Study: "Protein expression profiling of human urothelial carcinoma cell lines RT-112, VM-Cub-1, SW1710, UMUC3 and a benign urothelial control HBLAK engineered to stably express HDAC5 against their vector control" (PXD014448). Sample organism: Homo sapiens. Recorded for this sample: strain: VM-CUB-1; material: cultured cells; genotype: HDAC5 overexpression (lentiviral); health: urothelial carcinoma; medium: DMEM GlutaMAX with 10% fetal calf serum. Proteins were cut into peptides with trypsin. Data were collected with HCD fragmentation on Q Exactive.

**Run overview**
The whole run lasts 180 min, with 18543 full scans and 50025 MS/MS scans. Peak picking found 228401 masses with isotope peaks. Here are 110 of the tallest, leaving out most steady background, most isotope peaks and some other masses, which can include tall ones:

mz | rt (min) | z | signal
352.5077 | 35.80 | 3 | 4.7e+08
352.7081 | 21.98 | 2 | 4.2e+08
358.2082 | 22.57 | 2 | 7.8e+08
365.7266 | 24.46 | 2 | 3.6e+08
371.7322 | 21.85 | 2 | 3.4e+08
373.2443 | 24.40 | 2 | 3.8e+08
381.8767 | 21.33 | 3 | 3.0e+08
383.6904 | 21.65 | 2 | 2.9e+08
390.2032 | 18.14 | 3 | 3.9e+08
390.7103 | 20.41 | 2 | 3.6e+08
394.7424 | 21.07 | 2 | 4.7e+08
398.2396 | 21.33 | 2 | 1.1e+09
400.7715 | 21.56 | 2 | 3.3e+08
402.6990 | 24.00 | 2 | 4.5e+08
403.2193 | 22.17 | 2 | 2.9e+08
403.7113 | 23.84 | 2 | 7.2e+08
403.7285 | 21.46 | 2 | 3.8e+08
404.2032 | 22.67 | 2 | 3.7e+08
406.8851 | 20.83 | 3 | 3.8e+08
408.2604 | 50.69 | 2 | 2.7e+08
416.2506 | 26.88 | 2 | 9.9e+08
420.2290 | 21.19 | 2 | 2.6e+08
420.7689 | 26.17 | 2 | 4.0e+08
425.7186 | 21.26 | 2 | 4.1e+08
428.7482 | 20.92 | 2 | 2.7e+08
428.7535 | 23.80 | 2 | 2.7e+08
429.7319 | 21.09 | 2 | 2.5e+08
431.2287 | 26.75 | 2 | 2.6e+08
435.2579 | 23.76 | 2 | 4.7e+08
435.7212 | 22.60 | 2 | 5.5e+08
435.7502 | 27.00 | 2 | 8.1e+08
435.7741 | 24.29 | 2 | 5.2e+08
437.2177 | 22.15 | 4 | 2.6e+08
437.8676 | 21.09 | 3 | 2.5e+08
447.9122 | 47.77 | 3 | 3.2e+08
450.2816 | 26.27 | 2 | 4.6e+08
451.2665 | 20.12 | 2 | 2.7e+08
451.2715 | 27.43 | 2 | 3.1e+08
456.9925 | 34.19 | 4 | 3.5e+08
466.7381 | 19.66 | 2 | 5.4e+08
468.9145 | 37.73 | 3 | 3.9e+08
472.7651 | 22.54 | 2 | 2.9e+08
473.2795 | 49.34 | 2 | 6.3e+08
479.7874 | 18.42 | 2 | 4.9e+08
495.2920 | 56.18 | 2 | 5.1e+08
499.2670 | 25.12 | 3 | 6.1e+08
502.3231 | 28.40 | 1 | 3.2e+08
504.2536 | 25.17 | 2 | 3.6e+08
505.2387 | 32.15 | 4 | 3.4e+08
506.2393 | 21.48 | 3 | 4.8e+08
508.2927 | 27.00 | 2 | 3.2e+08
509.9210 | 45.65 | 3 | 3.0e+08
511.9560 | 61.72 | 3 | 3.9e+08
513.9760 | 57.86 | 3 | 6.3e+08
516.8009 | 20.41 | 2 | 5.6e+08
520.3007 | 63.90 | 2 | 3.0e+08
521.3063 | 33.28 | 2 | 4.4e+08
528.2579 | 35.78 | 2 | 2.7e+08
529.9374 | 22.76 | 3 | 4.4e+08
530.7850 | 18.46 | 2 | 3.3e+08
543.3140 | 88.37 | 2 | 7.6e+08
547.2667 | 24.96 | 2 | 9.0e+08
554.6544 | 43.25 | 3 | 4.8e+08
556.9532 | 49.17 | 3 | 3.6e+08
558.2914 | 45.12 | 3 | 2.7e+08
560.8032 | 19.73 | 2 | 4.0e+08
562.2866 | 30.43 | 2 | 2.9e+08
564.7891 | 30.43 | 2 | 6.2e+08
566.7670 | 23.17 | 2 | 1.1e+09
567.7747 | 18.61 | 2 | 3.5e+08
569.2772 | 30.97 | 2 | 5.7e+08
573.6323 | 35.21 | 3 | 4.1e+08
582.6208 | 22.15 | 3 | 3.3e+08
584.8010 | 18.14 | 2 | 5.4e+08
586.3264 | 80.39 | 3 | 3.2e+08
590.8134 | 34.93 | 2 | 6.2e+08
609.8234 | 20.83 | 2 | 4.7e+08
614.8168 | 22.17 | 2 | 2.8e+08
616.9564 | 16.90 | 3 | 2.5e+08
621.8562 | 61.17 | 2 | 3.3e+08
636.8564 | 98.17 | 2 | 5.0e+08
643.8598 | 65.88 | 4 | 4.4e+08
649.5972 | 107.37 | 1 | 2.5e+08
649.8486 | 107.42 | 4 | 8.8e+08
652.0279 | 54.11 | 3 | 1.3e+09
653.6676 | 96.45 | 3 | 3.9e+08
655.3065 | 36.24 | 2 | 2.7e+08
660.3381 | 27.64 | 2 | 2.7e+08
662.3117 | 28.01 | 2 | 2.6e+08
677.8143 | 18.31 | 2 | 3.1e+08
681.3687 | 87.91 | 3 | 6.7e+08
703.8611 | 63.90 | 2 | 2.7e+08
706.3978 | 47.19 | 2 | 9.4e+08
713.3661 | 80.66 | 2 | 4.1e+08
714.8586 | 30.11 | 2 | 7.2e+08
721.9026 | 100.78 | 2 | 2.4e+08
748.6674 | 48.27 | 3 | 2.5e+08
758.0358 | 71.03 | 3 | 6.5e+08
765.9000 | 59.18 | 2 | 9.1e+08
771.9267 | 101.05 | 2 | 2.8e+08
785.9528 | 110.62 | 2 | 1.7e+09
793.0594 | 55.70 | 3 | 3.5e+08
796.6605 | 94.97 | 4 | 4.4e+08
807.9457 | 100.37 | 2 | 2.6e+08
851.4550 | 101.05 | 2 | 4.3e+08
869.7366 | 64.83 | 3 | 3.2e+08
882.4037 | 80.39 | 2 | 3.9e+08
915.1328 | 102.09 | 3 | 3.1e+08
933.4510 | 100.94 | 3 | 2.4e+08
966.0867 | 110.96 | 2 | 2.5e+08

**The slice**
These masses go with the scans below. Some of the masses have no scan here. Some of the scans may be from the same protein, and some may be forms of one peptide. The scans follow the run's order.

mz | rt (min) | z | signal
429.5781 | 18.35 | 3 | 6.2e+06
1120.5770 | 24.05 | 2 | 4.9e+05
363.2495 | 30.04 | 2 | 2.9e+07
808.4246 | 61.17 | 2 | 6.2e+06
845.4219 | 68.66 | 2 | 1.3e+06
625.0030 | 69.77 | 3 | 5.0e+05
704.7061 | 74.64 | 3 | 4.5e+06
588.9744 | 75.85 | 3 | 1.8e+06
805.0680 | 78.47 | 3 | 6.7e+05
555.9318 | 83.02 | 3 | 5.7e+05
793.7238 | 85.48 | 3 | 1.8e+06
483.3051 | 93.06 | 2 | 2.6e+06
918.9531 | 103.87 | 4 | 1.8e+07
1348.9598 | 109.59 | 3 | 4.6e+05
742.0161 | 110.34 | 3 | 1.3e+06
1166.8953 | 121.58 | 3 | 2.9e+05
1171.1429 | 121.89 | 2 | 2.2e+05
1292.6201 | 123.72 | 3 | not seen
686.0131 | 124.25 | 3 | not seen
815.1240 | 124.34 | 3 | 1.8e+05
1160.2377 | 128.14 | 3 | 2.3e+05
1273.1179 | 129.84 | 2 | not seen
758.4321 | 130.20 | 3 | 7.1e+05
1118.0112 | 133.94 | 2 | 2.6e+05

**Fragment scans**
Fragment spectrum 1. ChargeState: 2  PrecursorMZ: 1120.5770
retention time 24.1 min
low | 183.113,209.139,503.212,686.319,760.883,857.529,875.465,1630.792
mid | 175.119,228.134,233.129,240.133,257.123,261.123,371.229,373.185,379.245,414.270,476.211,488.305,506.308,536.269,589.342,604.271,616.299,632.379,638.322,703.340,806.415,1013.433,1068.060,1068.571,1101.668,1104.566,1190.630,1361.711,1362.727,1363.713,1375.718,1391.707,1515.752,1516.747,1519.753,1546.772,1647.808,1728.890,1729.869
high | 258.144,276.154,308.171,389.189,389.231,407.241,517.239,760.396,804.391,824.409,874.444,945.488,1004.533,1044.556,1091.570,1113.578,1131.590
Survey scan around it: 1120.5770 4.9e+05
Proposed sequence: none found

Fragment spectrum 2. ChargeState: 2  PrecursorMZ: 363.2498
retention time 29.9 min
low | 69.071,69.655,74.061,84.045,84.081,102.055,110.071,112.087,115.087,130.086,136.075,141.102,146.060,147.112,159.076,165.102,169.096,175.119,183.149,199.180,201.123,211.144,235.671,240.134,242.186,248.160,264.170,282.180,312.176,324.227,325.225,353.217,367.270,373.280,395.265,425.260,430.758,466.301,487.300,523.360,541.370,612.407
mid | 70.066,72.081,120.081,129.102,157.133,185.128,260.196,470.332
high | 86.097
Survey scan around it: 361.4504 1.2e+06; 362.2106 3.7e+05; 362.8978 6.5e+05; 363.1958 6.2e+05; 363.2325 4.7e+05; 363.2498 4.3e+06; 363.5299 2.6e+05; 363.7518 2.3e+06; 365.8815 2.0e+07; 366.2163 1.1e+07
Proposed sequence: LAAPLLK
Posterior probability: 99%
Alternative assignments: none found
From: Delta-1-pyrroline-5-carboxylate synthase (ALDH18A1, P54886)
Marked peaks:
y1: 147.11
y2: 260.20
y3: 373.28
y4: 470.33
y4^2: 235.67
y5: 541.37
y6: 612.41
b2: 185.13
b4: 353.22
b5: 466.30
y1-18: 129.10
y1-17: 130.09
y2-18: 242.19
a2: 157.13
a4: 325.23
int(AP-28): 141.10
int(AP): 169.10
int(PL-28): 183.15
int(PL): 211.14
int(AAP): 240.13
int(APL): 282.18
int(PLL): 324.23
int(APLL): 395.27
P immonium: 70.07
K-17 immonium: 84.08
L/I immonium: 86.10

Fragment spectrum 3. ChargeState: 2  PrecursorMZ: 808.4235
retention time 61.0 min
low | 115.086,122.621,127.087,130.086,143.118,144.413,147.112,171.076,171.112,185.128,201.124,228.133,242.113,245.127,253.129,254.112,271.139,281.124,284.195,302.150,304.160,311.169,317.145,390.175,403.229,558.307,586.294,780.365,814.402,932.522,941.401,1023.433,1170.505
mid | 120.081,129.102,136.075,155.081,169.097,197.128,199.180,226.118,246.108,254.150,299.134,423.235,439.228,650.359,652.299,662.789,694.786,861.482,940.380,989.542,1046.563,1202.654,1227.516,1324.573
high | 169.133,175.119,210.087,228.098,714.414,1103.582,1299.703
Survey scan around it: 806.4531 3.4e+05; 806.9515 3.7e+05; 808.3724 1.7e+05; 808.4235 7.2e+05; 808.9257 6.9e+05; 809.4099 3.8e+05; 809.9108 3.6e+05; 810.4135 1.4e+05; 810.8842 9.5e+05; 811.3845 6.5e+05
Proposed sequence: GSTAPVGGGAFPTIVER
Posterior probability: 99%
Alternative assignments: none found
From: Protein disulfide-isomerase A6 (PDIA6, Q15084)
Marked peaks:
y1: 175.12
y2: 304.16
y3: 403.23
y6: 714.41
y7: 861.48
y8: 932.52
y9: 989.54
y10: 1046.56
y11: 1103.58
y12: 1202.65
y13: 1299.70
y13^2: 650.36
b3: 246.11
b4: 317.15
b3-18: 228.10
b4-18: 299.13
int(AP): 169.10
int(PV-28): 169.13
int(PV): 197.13
int(FP): 245.13
int(PVG): 254.15
int(VGGG): 271.14
int(PVGG): 311.17
int(PVGGGA): 439.23
F immonium: 120.08

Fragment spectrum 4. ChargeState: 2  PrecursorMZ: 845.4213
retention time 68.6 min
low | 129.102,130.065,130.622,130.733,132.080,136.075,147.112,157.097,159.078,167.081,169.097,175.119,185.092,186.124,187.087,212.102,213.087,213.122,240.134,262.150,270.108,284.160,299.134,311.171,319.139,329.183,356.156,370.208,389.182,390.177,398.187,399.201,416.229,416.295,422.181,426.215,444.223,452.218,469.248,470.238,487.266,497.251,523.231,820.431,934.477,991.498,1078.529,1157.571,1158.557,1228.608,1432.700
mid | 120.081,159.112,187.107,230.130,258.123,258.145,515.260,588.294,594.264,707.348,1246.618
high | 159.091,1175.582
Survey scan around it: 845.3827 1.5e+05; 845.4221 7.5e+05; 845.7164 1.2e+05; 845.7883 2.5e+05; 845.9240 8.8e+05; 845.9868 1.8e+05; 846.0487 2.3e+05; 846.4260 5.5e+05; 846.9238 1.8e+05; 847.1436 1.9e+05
Proposed sequence: SVAWAPSGNLLATC[+57.0215]SR
Posterior probability: 99%
Alternative assignments: none found
From: Probable cytosolic iron-sulfur protein assembly protein CIAO1 (CIAO1, O76071)
Marked peaks:
y1: 175.12
y2: 262.15
y3: 422.18
y4: 523.23
y5: 594.26
y6: 707.35
y7: 820.43
y8: 934.48
y9: 991.50
y10: 1078.53
y11: 1175.58
y11^2: 588.29
y12: 1246.62
y13: 1432.70
b2: 187.11
b3: 258.15
b4: 444.22
b5: 515.26
y11-18: 1157.57
y11-17: 1158.56
y12-18: 1228.61
b2-18: 169.10
b3-18: 240.13
b4-18: 426.22
b5-18: 497.25
a2: 159.11
a4: 416.23
a5: 487.27
int(PS-28): 157.10
int(PS-18): 167.08
int(PS): 185.09
int(AW-28): 230.13
int(AW): 258.12
int(PSGN): 356.16
W immonium: 159.09

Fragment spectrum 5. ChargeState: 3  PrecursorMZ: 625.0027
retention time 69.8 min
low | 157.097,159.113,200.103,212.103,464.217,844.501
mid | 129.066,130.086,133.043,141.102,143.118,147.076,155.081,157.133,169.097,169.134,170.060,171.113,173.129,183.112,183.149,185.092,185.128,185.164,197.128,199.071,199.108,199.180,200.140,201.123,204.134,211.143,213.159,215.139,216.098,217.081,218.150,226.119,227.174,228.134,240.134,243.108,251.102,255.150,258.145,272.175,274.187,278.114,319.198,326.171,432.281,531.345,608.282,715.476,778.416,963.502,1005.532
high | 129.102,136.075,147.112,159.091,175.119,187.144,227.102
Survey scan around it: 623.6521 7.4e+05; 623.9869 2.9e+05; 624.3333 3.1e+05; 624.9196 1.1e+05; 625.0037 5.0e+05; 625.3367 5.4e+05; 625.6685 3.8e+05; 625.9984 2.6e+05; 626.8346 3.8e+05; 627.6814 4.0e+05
Proposed sequence: SSPEVSSINQEALVLTAK
Posterior probability: 90%
Alternative assignments: none found
From: Chromatin accessibility complex protein 1 (CHRAC1, Q9NRG0)
Marked peaks:
y1: 147.11
y2: 218.15
y3: 319.20
y4: 432.28
y5: 531.35
y7: 715.48
y1-18: 129.10
y1-17: 130.09
y2-18: 200.14
y2-17: 201.12
a2: 147.08

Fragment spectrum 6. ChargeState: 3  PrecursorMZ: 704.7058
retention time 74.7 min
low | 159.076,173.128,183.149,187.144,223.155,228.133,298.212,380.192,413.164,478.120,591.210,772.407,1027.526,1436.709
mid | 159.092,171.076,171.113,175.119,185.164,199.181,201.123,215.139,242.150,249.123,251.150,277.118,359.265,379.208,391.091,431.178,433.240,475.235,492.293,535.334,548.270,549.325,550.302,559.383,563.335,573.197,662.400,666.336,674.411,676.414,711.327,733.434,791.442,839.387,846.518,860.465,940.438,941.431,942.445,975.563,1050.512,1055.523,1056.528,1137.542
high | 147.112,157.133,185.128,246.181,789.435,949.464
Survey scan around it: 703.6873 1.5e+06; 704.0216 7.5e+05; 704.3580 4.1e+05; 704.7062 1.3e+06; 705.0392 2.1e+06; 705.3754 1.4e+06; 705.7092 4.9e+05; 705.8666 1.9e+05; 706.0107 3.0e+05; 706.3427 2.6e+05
Proposed sequence: AILQHLGLESTC[+57.0215]DDSIIVK
Posterior probability: 99%
Alternative assignments: none found
From: Hexokinase-2 (HK2, P52789)
Marked peaks:
y1: 147.11
y2: 246.18
y3: 359.27
y5: 559.38
y6: 674.41
y7: 789.44
y8: 949.46
y8^2: 475.24
y9: 1050.51
y10: 1137.54
b2: 185.13
b3: 298.21
b5: 563.34
b6: 676.41
b7: 733.43
b8: 846.52
b9: 975.56
y7-17: 772.41
a2: 157.13
a5: 535.33
int(LG): 171.11
int(SI-28): 173.13
int(SI): 201.12
int(HL-28): 223.16
int(LQ): 242.15
int(HL): 251.15
int(LQH): 379.21
int(C[+57.0215]DD): 391.09
int(DDSI): 431.18
int(C[+57.0215]DDS): 478.12
int(ILQH): 492.29

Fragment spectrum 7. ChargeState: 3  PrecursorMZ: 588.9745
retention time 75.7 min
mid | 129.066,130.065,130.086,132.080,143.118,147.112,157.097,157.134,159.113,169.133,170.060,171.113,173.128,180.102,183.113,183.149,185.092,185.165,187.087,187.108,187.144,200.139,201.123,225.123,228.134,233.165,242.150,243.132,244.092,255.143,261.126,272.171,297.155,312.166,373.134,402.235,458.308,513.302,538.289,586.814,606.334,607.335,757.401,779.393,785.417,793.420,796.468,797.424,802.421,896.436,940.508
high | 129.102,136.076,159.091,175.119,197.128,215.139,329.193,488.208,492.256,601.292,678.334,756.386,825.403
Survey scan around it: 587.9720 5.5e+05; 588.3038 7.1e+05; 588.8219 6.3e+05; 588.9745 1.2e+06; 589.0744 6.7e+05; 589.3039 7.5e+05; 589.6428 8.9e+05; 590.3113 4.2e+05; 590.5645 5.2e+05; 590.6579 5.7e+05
Proposed sequence: KAALEQDLAFWYGPR
Posterior probability: 99%
Alternative assignments: none found
From: Heme oxygenase 1 (HMOX1, P09601)
Marked peaks:
y1: 175.12
y2: 272.17
y3: 329.19
y4: 492.26
y5: 678.33
y6: 825.40
y7: 896.44
b2: 200.14
b5: 513.30
b7: 756.39
b9: 940.51
y2-17: 255.14
y3-17: 312.17
b2-17: 183.11
int(EQD): 373.13
Y immonium: 136.08
W immonium: 159.09

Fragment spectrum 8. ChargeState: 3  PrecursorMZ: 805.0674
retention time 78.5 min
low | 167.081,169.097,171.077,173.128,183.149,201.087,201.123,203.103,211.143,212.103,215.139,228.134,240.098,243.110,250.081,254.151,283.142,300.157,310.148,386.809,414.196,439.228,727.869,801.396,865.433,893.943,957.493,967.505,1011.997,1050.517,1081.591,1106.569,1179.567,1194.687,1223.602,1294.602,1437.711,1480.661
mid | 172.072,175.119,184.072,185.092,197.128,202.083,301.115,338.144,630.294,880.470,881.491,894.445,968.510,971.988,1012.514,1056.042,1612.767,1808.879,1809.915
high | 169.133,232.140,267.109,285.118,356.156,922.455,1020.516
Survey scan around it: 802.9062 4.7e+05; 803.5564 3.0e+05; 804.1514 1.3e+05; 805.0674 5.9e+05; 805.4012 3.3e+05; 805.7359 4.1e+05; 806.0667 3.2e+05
Proposed sequence: [+57.0215]-GSTAPVGGGAFPTIVEREPWDGR
Posterior probability: 70%
Alternative assignments: none found
From: Protein disulfide-isomerase A6 (PDIA6, Q15084), if the peptide is right
Marked peaks:
y1: 175.12
y2: 232.14
y5: 630.29
y12^2: 727.87
y13^2: 801.40
y15^2: 865.43
y16^2: 893.94
y17^2: 922.46
y18^2: 971.99
y19^2: 1020.52
y20^2: 1056.04
y21^2: 1106.57
b2: 202.08
y12-17: 1437.71
y19-17^2: 1012.00
b2-18: 184.07
b3-18: 285.12
b4-18: 356.16
int(AP): 169.10
int(PV-28): 169.13
int(GGG): 172.07
int(PV): 197.13
int(TI): 215.14
int(GGGA): 243.11
int(PVG): 254.15
int(PVGGGA): 439.23

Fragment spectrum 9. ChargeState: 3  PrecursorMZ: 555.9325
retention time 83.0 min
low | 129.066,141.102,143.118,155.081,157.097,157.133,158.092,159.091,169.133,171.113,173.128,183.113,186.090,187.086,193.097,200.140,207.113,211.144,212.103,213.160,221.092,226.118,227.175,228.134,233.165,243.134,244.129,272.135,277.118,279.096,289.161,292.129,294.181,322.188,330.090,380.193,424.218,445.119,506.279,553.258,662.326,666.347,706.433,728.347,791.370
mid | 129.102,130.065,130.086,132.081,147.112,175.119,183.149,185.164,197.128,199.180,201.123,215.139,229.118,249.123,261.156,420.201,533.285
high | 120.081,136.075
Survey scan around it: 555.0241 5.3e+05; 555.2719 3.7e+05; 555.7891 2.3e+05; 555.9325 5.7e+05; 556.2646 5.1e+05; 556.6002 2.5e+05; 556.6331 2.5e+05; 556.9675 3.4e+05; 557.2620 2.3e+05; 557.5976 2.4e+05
Proposed sequence: TPLSEAEFEEIMNR
Posterior probability: 98%
Alternative assignments: none found
From: Cleavage and polyadenylation specificity factor subunit 6 (CPSF6, Q16630)
Marked peaks:
y1: 175.12
y2: 289.16
y3: 420.20
y4: 533.29
y5: 662.33
y6: 791.37
b7: 728.35
y1-17: 158.09
y2-17: 272.14
b3-18: 294.18
a2: 171.11
F immonium: 120.08

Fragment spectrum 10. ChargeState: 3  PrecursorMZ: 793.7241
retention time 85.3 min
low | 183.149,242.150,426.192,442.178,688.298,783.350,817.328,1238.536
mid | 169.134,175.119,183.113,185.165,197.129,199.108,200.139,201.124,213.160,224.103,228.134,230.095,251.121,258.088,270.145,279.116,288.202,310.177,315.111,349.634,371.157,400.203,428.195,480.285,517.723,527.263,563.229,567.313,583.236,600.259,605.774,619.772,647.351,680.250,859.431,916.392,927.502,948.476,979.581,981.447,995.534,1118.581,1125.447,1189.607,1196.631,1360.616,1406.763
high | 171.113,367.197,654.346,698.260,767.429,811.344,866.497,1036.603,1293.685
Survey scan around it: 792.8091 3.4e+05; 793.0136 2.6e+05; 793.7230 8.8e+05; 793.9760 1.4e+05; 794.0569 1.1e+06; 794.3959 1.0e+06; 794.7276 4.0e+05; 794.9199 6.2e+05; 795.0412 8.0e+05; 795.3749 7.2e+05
Proposed sequence: none found

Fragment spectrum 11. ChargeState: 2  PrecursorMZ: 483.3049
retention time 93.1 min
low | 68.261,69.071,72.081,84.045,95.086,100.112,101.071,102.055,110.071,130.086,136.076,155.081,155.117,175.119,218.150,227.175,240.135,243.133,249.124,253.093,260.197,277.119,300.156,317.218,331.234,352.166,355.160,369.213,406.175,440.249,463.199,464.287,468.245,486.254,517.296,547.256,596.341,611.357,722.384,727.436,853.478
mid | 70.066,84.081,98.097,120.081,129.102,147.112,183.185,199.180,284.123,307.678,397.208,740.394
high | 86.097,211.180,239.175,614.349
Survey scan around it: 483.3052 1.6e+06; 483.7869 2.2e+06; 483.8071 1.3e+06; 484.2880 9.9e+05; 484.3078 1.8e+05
Proposed sequence: not identified

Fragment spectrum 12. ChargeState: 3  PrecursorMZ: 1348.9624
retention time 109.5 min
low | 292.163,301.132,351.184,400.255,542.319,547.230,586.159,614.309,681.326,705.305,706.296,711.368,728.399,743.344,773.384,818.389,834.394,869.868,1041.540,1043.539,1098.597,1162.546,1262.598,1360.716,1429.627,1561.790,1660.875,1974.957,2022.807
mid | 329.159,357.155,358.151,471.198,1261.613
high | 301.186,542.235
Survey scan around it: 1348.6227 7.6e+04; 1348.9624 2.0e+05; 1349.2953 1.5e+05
Proposed sequence: MAGWNAYIDNLMADGTC[+57.0215]QDAAIVGYKDSPSVWAAVPGK as its M+2 isotope
Posterior probability: 35%
Alternative assignments: MAGWN[+0.9840]AYIDNLMADGTC[+57.0215]QDAAIVGYKDSPSVWAAVPGK as its M+1 isotope, 10%; MAGWNAYIDN[+0.9840]LMADGTC[+57.0215]QDAAIVGYKDSPSVWAAVPGK as its M+1 isotope, 10%
From: Profilin-1 (PFN1, P07737), if the peptide is right
Marked peaks under the best match:
y3: 301.19
y4: 400.26
y7: 728.40
y11: 1098.60
y15: 1561.79
y16: 1660.88
int(WAA): 329.16
int(GWN): 358.15

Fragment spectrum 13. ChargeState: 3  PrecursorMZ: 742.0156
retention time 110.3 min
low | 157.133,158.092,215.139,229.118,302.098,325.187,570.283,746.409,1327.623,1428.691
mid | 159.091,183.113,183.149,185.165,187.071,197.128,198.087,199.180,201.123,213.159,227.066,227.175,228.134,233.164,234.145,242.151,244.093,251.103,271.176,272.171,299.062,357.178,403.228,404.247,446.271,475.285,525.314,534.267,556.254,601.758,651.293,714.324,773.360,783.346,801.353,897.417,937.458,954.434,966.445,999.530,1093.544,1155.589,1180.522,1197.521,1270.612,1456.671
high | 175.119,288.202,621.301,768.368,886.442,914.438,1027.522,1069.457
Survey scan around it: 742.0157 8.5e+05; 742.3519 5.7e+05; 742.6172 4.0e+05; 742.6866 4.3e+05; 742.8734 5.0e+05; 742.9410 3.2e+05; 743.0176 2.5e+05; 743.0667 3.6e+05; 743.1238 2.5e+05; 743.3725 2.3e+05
Proposed sequence: C[+39.9949]SVIRDSLLQDGEFSMDLR
Posterior probability: 70%
Alternative assignments: none found
From: Profilin-1 (PFN1, P07737), if the peptide is right
Marked peaks:
y1: 175.12
y2: 288.20
y3: 403.23
y4: 534.27
y5: 621.30
y6: 768.37
y7: 897.42
y8: 954.43
y9: 1069.46
y10: 1197.52
b6: 714.32
b7: 801.35
b8: 914.44
b9: 1027.52
b10: 1155.59
b11: 1270.61
b12: 1327.62
b13: 1456.67
y1-17: 158.09
y2-17: 271.18
b7-18: 783.35
a7: 773.36
a8: 886.44
a9: 999.53
int(SL-18): 183.11
int(VI-28): 185.17
int(GE): 187.07
int(LL-28): 199.18
int(SL): 201.12
int(VI): 213.16
int(LL): 227.18
int(DL): 229.12
int(LQ): 242.15
int(QD): 244.09
int(DGE): 302.10
int(LQD): 357.18

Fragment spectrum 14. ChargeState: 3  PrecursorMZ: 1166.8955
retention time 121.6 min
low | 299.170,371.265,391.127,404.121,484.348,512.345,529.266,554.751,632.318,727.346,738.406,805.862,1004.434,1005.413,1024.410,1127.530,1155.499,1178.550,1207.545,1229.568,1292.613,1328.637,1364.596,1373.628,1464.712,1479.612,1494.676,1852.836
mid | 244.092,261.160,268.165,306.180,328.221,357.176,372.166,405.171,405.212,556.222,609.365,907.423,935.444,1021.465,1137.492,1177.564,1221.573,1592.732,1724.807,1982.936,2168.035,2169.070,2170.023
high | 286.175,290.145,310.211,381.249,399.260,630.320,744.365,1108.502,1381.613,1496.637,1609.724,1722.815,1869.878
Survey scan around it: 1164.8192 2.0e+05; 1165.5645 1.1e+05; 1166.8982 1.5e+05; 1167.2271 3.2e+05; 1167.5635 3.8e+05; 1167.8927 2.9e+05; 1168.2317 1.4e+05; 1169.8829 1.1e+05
Proposed sequence: LLTALNEC[+57.0215]TEWGQIFILDC[+57.0215]LSNYNPKDDR
Posterior probability: 99%
Alternative assignments: none found
From: AP-2 complex subunit beta (AP2B1, P63010)
Marked peaks:
y2: 290.15
y3: 405.17
y5: 630.32
y6: 744.37
y7: 907.42
y8: 1021.47
y9: 1108.50
y9^2: 554.75
y10: 1221.57
y11: 1381.61
y12: 1496.64
y13: 1609.72
y14: 1722.82
y15: 1869.88
y15^2: 935.44
y16: 1982.94
y18: 2168.04
y19^2: 1177.56
y21^2: 1292.61
b3: 328.22
b4: 399.26
b5: 512.35
y8-17: 1004.43
y11-17: 1364.60
y12-17: 1479.61
y15-17: 1852.84
b3-18: 310.21
b4-18: 381.25
b6-17: 609.37
b7-17: 738.41
b10-18: 1127.53
a4: 371.27
a5: 484.35
int(NE): 244.09
int(IF): 261.16
int(LTA-18): 268.17
int(LTA): 286.18
int(ALN): 299.17
int(LNE): 357.18
int(WGQ): 372.17
int(EC[+57.0215]T): 391.13
int(NEC[+57.0215]): 404.12

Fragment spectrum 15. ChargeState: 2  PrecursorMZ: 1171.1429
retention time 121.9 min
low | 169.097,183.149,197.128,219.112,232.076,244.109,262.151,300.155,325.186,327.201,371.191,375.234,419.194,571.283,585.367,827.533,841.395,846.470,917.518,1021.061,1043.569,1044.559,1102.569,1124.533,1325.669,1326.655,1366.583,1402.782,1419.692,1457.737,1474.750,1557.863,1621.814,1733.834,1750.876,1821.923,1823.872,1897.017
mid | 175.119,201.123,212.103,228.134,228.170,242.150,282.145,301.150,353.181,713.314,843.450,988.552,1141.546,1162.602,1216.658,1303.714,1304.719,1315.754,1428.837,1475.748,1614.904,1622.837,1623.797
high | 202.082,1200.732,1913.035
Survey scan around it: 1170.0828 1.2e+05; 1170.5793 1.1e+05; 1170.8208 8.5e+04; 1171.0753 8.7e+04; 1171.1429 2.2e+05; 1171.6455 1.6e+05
Proposed sequence: SNVKPNSGELDPLYVVEVLLR
Posterior probability: 99%
Alternative assignments: none found
From: Exosome RNA helicase MTR4 (MTREX, P42285)
Marked peaks:
y1: 175.12
y7: 827.53
y10: 1200.73
y11: 1315.75
y12: 1428.84
y14: 1614.90
y17: 1913.04
y18^2: 1021.06
b2: 202.08
b3: 301.15
b11: 1141.55
int(PN): 212.10
int(VK): 228.17
int(GEL-18): 282.15
int(GEL): 300.16
Apparently also in the isolation window: GWEVVESDLYAMNFNPIISR (2+, m/z 1170.57): b2 244.11, y2 262.15, y3 375.23, b5 571.28, y5 585.37, y10 1162.60, y11 1325.67

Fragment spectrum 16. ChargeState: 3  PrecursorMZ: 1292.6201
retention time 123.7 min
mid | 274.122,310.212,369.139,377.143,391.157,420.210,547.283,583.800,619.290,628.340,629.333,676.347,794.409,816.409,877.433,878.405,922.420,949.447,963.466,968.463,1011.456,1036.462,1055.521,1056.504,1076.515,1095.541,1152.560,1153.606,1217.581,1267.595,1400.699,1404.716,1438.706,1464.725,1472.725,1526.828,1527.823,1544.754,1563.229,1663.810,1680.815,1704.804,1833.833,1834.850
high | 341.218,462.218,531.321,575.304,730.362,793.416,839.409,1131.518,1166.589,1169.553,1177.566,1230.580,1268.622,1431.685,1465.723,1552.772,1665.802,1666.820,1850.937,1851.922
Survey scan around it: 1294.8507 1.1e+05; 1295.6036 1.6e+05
Proposed sequence: VIQQESYTYKDPITEFVEC[+57.0215]LYVNFDFDGAQKK as its M+1 isotope
Posterior probability: 85%
Alternative assignments: none found
From: Eukaryotic translation initiation factor 3 subunit E (EIF3E, P60228)
Marked peaks:
y5: 531.32
y7: 793.42
y9: 1055.52
y10: 1169.55
y11: 1268.62
y12: 1431.69
y13: 1544.75
y14: 1704.80
y15: 1833.83
b3: 341.22
b8: 949.45
b14: 1666.82
y6-18: 628.34
y6-17: 629.33
b16-17^2: 963.47
int(NFD): 377.14
int(FDGA): 391.16
y15 iso1: 1834.85

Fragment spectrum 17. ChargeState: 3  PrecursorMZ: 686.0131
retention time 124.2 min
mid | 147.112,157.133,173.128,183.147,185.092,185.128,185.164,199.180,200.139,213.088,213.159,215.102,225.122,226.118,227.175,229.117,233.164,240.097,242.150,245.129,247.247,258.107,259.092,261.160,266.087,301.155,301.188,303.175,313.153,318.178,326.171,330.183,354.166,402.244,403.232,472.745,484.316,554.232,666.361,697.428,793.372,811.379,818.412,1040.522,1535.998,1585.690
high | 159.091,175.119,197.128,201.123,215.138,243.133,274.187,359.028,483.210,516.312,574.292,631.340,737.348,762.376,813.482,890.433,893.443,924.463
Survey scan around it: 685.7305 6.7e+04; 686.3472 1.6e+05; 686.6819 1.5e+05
Proposed sequence: [-17.0265]-QLEEAKELLEQMDLEVR
Posterior probability: 99%
Alternative assignments: none found
From: Vesicle transport through interaction with t-SNAREs homolog 1A (VTI1A, Q96AJ9)
Marked peaks:
y1: 175.12
y2: 274.19
y3: 403.23
y4: 516.31
y5: 631.34
y6: 762.38
y7: 890.43
b2: 225.12
b3: 354.17
b4: 483.21
b7: 811.38
b8: 924.46
b7-18: 793.37
b14-18^2: 818.41
a2: 197.13
a3: 326.17

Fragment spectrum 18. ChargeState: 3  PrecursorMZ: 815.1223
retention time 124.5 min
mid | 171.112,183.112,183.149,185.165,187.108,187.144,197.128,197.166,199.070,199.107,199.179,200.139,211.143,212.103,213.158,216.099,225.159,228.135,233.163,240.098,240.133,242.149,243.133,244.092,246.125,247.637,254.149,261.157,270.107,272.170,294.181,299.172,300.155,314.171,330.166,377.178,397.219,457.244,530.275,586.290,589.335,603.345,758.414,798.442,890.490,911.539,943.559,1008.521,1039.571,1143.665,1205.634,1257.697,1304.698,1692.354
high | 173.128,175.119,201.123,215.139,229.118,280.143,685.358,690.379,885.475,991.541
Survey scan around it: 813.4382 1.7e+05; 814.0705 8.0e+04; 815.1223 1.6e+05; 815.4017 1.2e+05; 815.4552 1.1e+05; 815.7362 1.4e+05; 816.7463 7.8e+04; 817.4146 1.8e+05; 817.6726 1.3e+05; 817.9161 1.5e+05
Proposed sequence: SWKPWLLAGVVDVTSLSLLSDR as its M+1 isotope
Posterior probability: 99%
Alternative assignments: none found
From: Peroxisomal membrane protein PEX16 (PEX16, Q9Y5Y5)
Marked peaks:
y1: 175.12
y3: 377.18
y5: 603.35
y6: 690.38
y8: 890.49
y9: 991.54
y11: 1205.63
y12: 1304.70
b9: 1039.57
a2: 246.13
int(AGV): 228.14
int(LAG): 242.15
int(VVD): 314.17

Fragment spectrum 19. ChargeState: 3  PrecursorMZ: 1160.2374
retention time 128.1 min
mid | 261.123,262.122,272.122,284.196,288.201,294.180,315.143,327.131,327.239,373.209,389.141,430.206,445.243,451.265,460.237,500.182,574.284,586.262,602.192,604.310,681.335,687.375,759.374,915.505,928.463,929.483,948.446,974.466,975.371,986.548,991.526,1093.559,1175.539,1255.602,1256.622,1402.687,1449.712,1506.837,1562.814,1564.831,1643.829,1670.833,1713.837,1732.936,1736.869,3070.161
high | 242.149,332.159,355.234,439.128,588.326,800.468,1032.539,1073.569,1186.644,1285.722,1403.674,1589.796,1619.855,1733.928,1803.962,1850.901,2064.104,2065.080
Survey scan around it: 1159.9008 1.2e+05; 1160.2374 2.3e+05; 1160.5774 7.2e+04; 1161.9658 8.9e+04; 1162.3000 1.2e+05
Proposed sequence: EAAWQLC[+57.0215]DYYLPYALGGGYVLSADLVHYLR as its M+2 isotope
Posterior probability: 99%
Alternative assignments: none found
From: Beta-1,3-galactosyltransferase 6 (B3GALT6, Q96L58)
Marked peaks:
y2: 288.20
y3: 451.27
y4: 588.33
y6: 800.47
y7: 915.51
y8: 986.55
y9: 1073.57
y10: 1186.64
y11: 1285.72
y14: 1562.81
y15: 1619.86
y16: 1732.94
y17: 1803.96
y19: 2064.10
y19^2: 1032.54
b3: 272.12
b5: 586.26
b6-18: 681.34
int(QL): 242.15
int(PY): 261.12
int(WQ): 315.14
int(YY): 327.13
int(PYA): 332.16
int(C[+57.0215]DY): 439.13
int(LPYA): 445.24
int(C[+57.0215]DYY): 602.19
y16 iso1: 1733.93

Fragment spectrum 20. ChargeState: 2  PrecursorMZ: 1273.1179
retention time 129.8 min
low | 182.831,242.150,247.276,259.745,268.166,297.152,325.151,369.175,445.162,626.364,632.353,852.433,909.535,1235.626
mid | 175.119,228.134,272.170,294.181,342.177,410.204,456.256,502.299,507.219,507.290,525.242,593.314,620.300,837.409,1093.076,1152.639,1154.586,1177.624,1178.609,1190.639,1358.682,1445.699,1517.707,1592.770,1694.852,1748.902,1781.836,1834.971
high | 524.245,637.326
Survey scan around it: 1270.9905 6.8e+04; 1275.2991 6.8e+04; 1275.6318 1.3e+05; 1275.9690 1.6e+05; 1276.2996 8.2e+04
Proposed sequence: [-17.0265]-QALNNLQSTFSGFGFINSENVFK
Posterior probability: 99%
Alternative assignments: none found
From: Replication factor C subunit 2 (RFC2, P35250)
Marked peaks:
y2: 294.18
y4: 507.29
y7: 837.41
y10: 1154.59
y12: 1358.68
y13: 1445.70
y14: 1592.77
b4: 410.20
b5: 524.25
b6: 637.33
b8: 852.43
b5-17: 507.22
b6-17: 620.30
a3: 268.17
int(LN): 228.13
int(LQ): 242.15
int(LNN): 342.18

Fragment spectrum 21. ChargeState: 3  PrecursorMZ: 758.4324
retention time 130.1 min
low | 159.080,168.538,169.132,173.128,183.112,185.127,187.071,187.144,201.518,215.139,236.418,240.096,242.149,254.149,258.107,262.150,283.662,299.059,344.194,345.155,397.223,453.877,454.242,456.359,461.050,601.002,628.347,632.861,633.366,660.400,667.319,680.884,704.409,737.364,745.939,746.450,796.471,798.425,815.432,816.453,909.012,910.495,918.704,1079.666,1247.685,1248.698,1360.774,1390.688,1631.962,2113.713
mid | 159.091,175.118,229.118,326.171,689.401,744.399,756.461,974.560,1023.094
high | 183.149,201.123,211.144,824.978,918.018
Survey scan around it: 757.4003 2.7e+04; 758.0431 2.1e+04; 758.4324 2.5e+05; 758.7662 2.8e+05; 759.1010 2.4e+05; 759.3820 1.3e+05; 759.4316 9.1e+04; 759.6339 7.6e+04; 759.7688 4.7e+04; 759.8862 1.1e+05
Proposed sequence: DIPIWGTLIQYIRPVFVSR
Posterior probability: 99%
Alternative assignments: none found
From: Lysophosphatidylcholine acyltransferase 1 (LPCAT1, Q8NF37)
Marked peaks:
y1: 175.12
y2: 262.15
y6: 704.41
y10^2: 632.86
y11^2: 689.40
y12^2: 745.94
y13^2: 796.47
y14^2: 824.98
y15^2: 918.02
y16^2: 974.56
y17^2: 1023.09
b2: 229.12
b3: 326.17
y3-17: 344.19
y10-17: 1247.69
y11-17: 1360.77
y11-17^2: 680.88
y15-18^2: 909.01
a2: 201.12
int(IP-28): 183.15
int(TL-28): 187.14
int(IP): 211.14
int(TL): 215.14
int(IQ): 242.15
int(WGT): 345.16
int(PIW): 397.22
int(PIWG): 454.24
W immonium: 159.09
y10^2 iso1: 633.37

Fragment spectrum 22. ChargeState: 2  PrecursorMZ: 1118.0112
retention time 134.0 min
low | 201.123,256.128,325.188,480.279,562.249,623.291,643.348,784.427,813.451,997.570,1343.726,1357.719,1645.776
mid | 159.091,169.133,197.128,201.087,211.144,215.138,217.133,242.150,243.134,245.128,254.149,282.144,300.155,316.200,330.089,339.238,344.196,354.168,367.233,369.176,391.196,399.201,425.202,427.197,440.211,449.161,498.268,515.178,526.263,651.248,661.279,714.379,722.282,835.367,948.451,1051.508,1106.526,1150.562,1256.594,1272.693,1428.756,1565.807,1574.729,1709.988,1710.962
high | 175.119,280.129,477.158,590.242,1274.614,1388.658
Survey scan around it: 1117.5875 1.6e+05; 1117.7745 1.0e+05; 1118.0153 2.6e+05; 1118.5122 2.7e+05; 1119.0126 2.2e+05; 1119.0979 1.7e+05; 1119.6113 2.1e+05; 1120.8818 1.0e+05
Proposed sequence: C[+39.9949]WFLAWNPAGTLLASC[+57.0215]GGDR
Posterior probability: 75%
Alternative assignments: none found
From: Probable cytosolic iron-sulfur protein assembly protein CIAO1 (CIAO1, O76071), if the peptide is right
Marked peaks:
y1: 175.12
y6: 651.25
y7: 722.28
y8: 835.37
y9: 948.45
y11: 1106.53
y13: 1274.61
y14: 1388.66
y15: 1574.73
y16: 1645.78
b2: 330.09
b3: 477.16
b4: 590.24
b5: 661.28
y13-18: 1256.59
a3: 449.16
a4: 562.25
int(TL-18): 197.13
int(TL): 215.14
W immonium: 159.09

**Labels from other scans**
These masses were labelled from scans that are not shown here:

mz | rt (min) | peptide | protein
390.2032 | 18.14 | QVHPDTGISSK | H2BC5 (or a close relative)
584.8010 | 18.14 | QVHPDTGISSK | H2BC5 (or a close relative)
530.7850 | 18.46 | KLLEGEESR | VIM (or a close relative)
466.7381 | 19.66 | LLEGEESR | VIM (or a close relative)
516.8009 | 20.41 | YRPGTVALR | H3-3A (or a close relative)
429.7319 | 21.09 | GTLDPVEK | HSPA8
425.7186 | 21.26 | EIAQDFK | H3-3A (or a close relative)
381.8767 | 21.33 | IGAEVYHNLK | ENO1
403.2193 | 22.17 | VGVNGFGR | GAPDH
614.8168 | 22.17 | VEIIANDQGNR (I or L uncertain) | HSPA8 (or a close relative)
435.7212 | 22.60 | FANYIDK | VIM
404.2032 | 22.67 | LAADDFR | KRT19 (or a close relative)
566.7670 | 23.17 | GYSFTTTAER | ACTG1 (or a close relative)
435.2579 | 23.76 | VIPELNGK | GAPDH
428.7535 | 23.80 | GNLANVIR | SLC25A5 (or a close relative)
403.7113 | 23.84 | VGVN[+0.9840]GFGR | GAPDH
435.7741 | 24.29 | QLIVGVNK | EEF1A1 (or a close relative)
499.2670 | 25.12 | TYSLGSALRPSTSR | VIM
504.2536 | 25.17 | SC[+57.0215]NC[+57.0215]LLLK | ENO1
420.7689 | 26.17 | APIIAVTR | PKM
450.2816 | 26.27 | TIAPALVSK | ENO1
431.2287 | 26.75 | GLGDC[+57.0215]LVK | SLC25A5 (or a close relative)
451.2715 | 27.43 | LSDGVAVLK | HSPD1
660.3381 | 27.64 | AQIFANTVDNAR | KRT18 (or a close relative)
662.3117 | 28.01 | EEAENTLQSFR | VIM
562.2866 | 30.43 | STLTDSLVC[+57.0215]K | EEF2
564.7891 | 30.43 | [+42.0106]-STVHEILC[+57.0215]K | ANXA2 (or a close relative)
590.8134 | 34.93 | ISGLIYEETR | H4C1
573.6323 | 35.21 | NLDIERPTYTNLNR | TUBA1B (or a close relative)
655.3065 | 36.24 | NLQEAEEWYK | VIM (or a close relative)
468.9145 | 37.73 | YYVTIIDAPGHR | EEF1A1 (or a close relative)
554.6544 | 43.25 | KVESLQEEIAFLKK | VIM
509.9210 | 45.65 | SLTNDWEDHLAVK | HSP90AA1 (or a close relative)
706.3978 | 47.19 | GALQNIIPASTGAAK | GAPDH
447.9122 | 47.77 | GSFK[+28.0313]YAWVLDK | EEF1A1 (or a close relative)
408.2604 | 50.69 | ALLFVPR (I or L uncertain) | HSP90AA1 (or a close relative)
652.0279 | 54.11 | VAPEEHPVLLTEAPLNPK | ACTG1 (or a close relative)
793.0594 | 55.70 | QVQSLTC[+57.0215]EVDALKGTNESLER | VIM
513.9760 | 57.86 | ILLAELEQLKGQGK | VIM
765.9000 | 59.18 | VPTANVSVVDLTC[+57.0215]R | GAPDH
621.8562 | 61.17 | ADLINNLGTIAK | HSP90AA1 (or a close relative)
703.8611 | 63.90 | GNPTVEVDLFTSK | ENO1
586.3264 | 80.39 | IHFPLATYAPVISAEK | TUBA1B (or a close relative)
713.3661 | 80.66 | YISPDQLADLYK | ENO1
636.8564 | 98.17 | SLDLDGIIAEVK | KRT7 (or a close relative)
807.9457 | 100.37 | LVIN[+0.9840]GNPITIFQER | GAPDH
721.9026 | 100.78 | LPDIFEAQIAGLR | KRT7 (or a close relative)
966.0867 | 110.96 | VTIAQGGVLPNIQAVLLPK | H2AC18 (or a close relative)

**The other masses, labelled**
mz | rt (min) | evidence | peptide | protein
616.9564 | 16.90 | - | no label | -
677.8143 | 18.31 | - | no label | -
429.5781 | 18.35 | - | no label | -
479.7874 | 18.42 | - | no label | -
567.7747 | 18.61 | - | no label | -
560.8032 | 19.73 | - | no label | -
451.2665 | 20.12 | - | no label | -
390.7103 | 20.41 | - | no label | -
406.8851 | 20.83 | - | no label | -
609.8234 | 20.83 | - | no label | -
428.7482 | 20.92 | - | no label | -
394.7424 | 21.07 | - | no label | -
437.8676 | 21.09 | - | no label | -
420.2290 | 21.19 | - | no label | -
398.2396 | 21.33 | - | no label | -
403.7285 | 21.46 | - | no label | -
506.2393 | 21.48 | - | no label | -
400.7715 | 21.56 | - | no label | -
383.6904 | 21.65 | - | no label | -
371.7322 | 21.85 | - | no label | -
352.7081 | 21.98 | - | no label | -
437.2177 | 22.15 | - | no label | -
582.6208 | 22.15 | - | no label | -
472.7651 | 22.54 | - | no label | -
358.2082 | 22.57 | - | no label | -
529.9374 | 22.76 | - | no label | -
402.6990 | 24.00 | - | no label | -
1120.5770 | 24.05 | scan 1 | no label | -
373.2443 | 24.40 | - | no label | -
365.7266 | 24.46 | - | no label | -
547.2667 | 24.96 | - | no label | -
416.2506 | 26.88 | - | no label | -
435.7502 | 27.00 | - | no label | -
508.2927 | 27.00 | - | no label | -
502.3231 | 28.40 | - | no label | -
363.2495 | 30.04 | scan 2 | LAAPLLK | ALDH18A1
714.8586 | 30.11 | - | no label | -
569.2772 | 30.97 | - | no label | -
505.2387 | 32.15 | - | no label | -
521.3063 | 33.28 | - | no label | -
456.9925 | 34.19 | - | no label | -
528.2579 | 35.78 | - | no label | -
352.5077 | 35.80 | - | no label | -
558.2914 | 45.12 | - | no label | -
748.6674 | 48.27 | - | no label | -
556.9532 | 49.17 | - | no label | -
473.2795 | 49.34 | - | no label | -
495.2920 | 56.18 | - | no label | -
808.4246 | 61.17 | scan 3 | GSTAPVGGGAFPTIVER | PDIA6
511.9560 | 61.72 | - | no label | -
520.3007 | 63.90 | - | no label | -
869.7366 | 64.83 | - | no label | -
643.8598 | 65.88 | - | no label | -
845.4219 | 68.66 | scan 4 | SVAWAPSGNLLATC[+57.0215]SR | CIAO1
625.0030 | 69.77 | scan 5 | SSPEVSSINQEALVLTAK | CHRAC1
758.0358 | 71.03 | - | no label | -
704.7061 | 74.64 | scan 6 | AILQHLGLESTC[+57.0215]DDSIIVK | HK2
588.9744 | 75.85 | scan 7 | KAALEQDLAFWYGPR | HMOX1
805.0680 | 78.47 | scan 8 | [+57.0215]-GSTAPVGGGAFPTIVEREPWDGR (uncertain) | PDIA6, if the peptide is right
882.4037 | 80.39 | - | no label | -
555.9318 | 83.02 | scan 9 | TPLSEAEFEEIMNR | CPSF6
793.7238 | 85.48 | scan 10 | no label | -
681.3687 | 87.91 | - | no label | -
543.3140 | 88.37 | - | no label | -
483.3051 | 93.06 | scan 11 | no label | -
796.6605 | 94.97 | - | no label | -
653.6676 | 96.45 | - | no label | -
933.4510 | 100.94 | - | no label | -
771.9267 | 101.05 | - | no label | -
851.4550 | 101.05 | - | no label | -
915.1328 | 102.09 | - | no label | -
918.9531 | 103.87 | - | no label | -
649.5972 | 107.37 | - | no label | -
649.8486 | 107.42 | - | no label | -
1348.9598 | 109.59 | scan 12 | MAGWNAYIDNLMADGTC[+57.0215]QDAAIVGYKDSPSVWAAVPGK as its M+2 isotope (only a guess) | PFN1, if the peptide is right
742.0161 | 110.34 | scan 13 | C[+39.9949]SVIRDSLLQDGEFSMDLR (uncertain) | PFN1, if the peptide is right
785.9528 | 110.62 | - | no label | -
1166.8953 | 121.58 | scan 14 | LLTALNEC[+57.0215]TEWGQIFILDC[+57.0215]LSNYNPKDDR | AP2B1
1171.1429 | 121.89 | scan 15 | SNVKPNSGELDPLYVVEVLLR | MTREX
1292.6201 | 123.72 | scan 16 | VIQQESYTYKDPITEFVEC[+57.0215]LYVNFDFDGAQKK as its M+1 isotope | EIF3E
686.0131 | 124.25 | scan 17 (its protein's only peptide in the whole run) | [-17.0265]-QLEEAKELLEQMDLEVR | VTI1A (rests on one peptide)
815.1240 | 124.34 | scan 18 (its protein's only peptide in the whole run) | SWKPWLLAGVVDVTSLSLLSDR as its M+1 isotope | PEX16 (rests on one peptide)
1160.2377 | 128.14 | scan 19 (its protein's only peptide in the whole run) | EAAWQLC[+57.0215]DYYLPYALGGGYVLSADLVHYLR as its M+2 isotope | B3GALT6 (rests on one peptide)
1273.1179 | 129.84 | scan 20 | [-17.0265]-QALNNLQSTFSGFGFINSENVFK | RFC2
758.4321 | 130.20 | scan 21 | DIPIWGTLIQYIRPVFVSR | LPCAT1
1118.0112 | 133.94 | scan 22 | C[+39.9949]WFLAWNPAGTLLASC[+57.0215]GGDR (uncertain) | CIAO1, if the peptide is right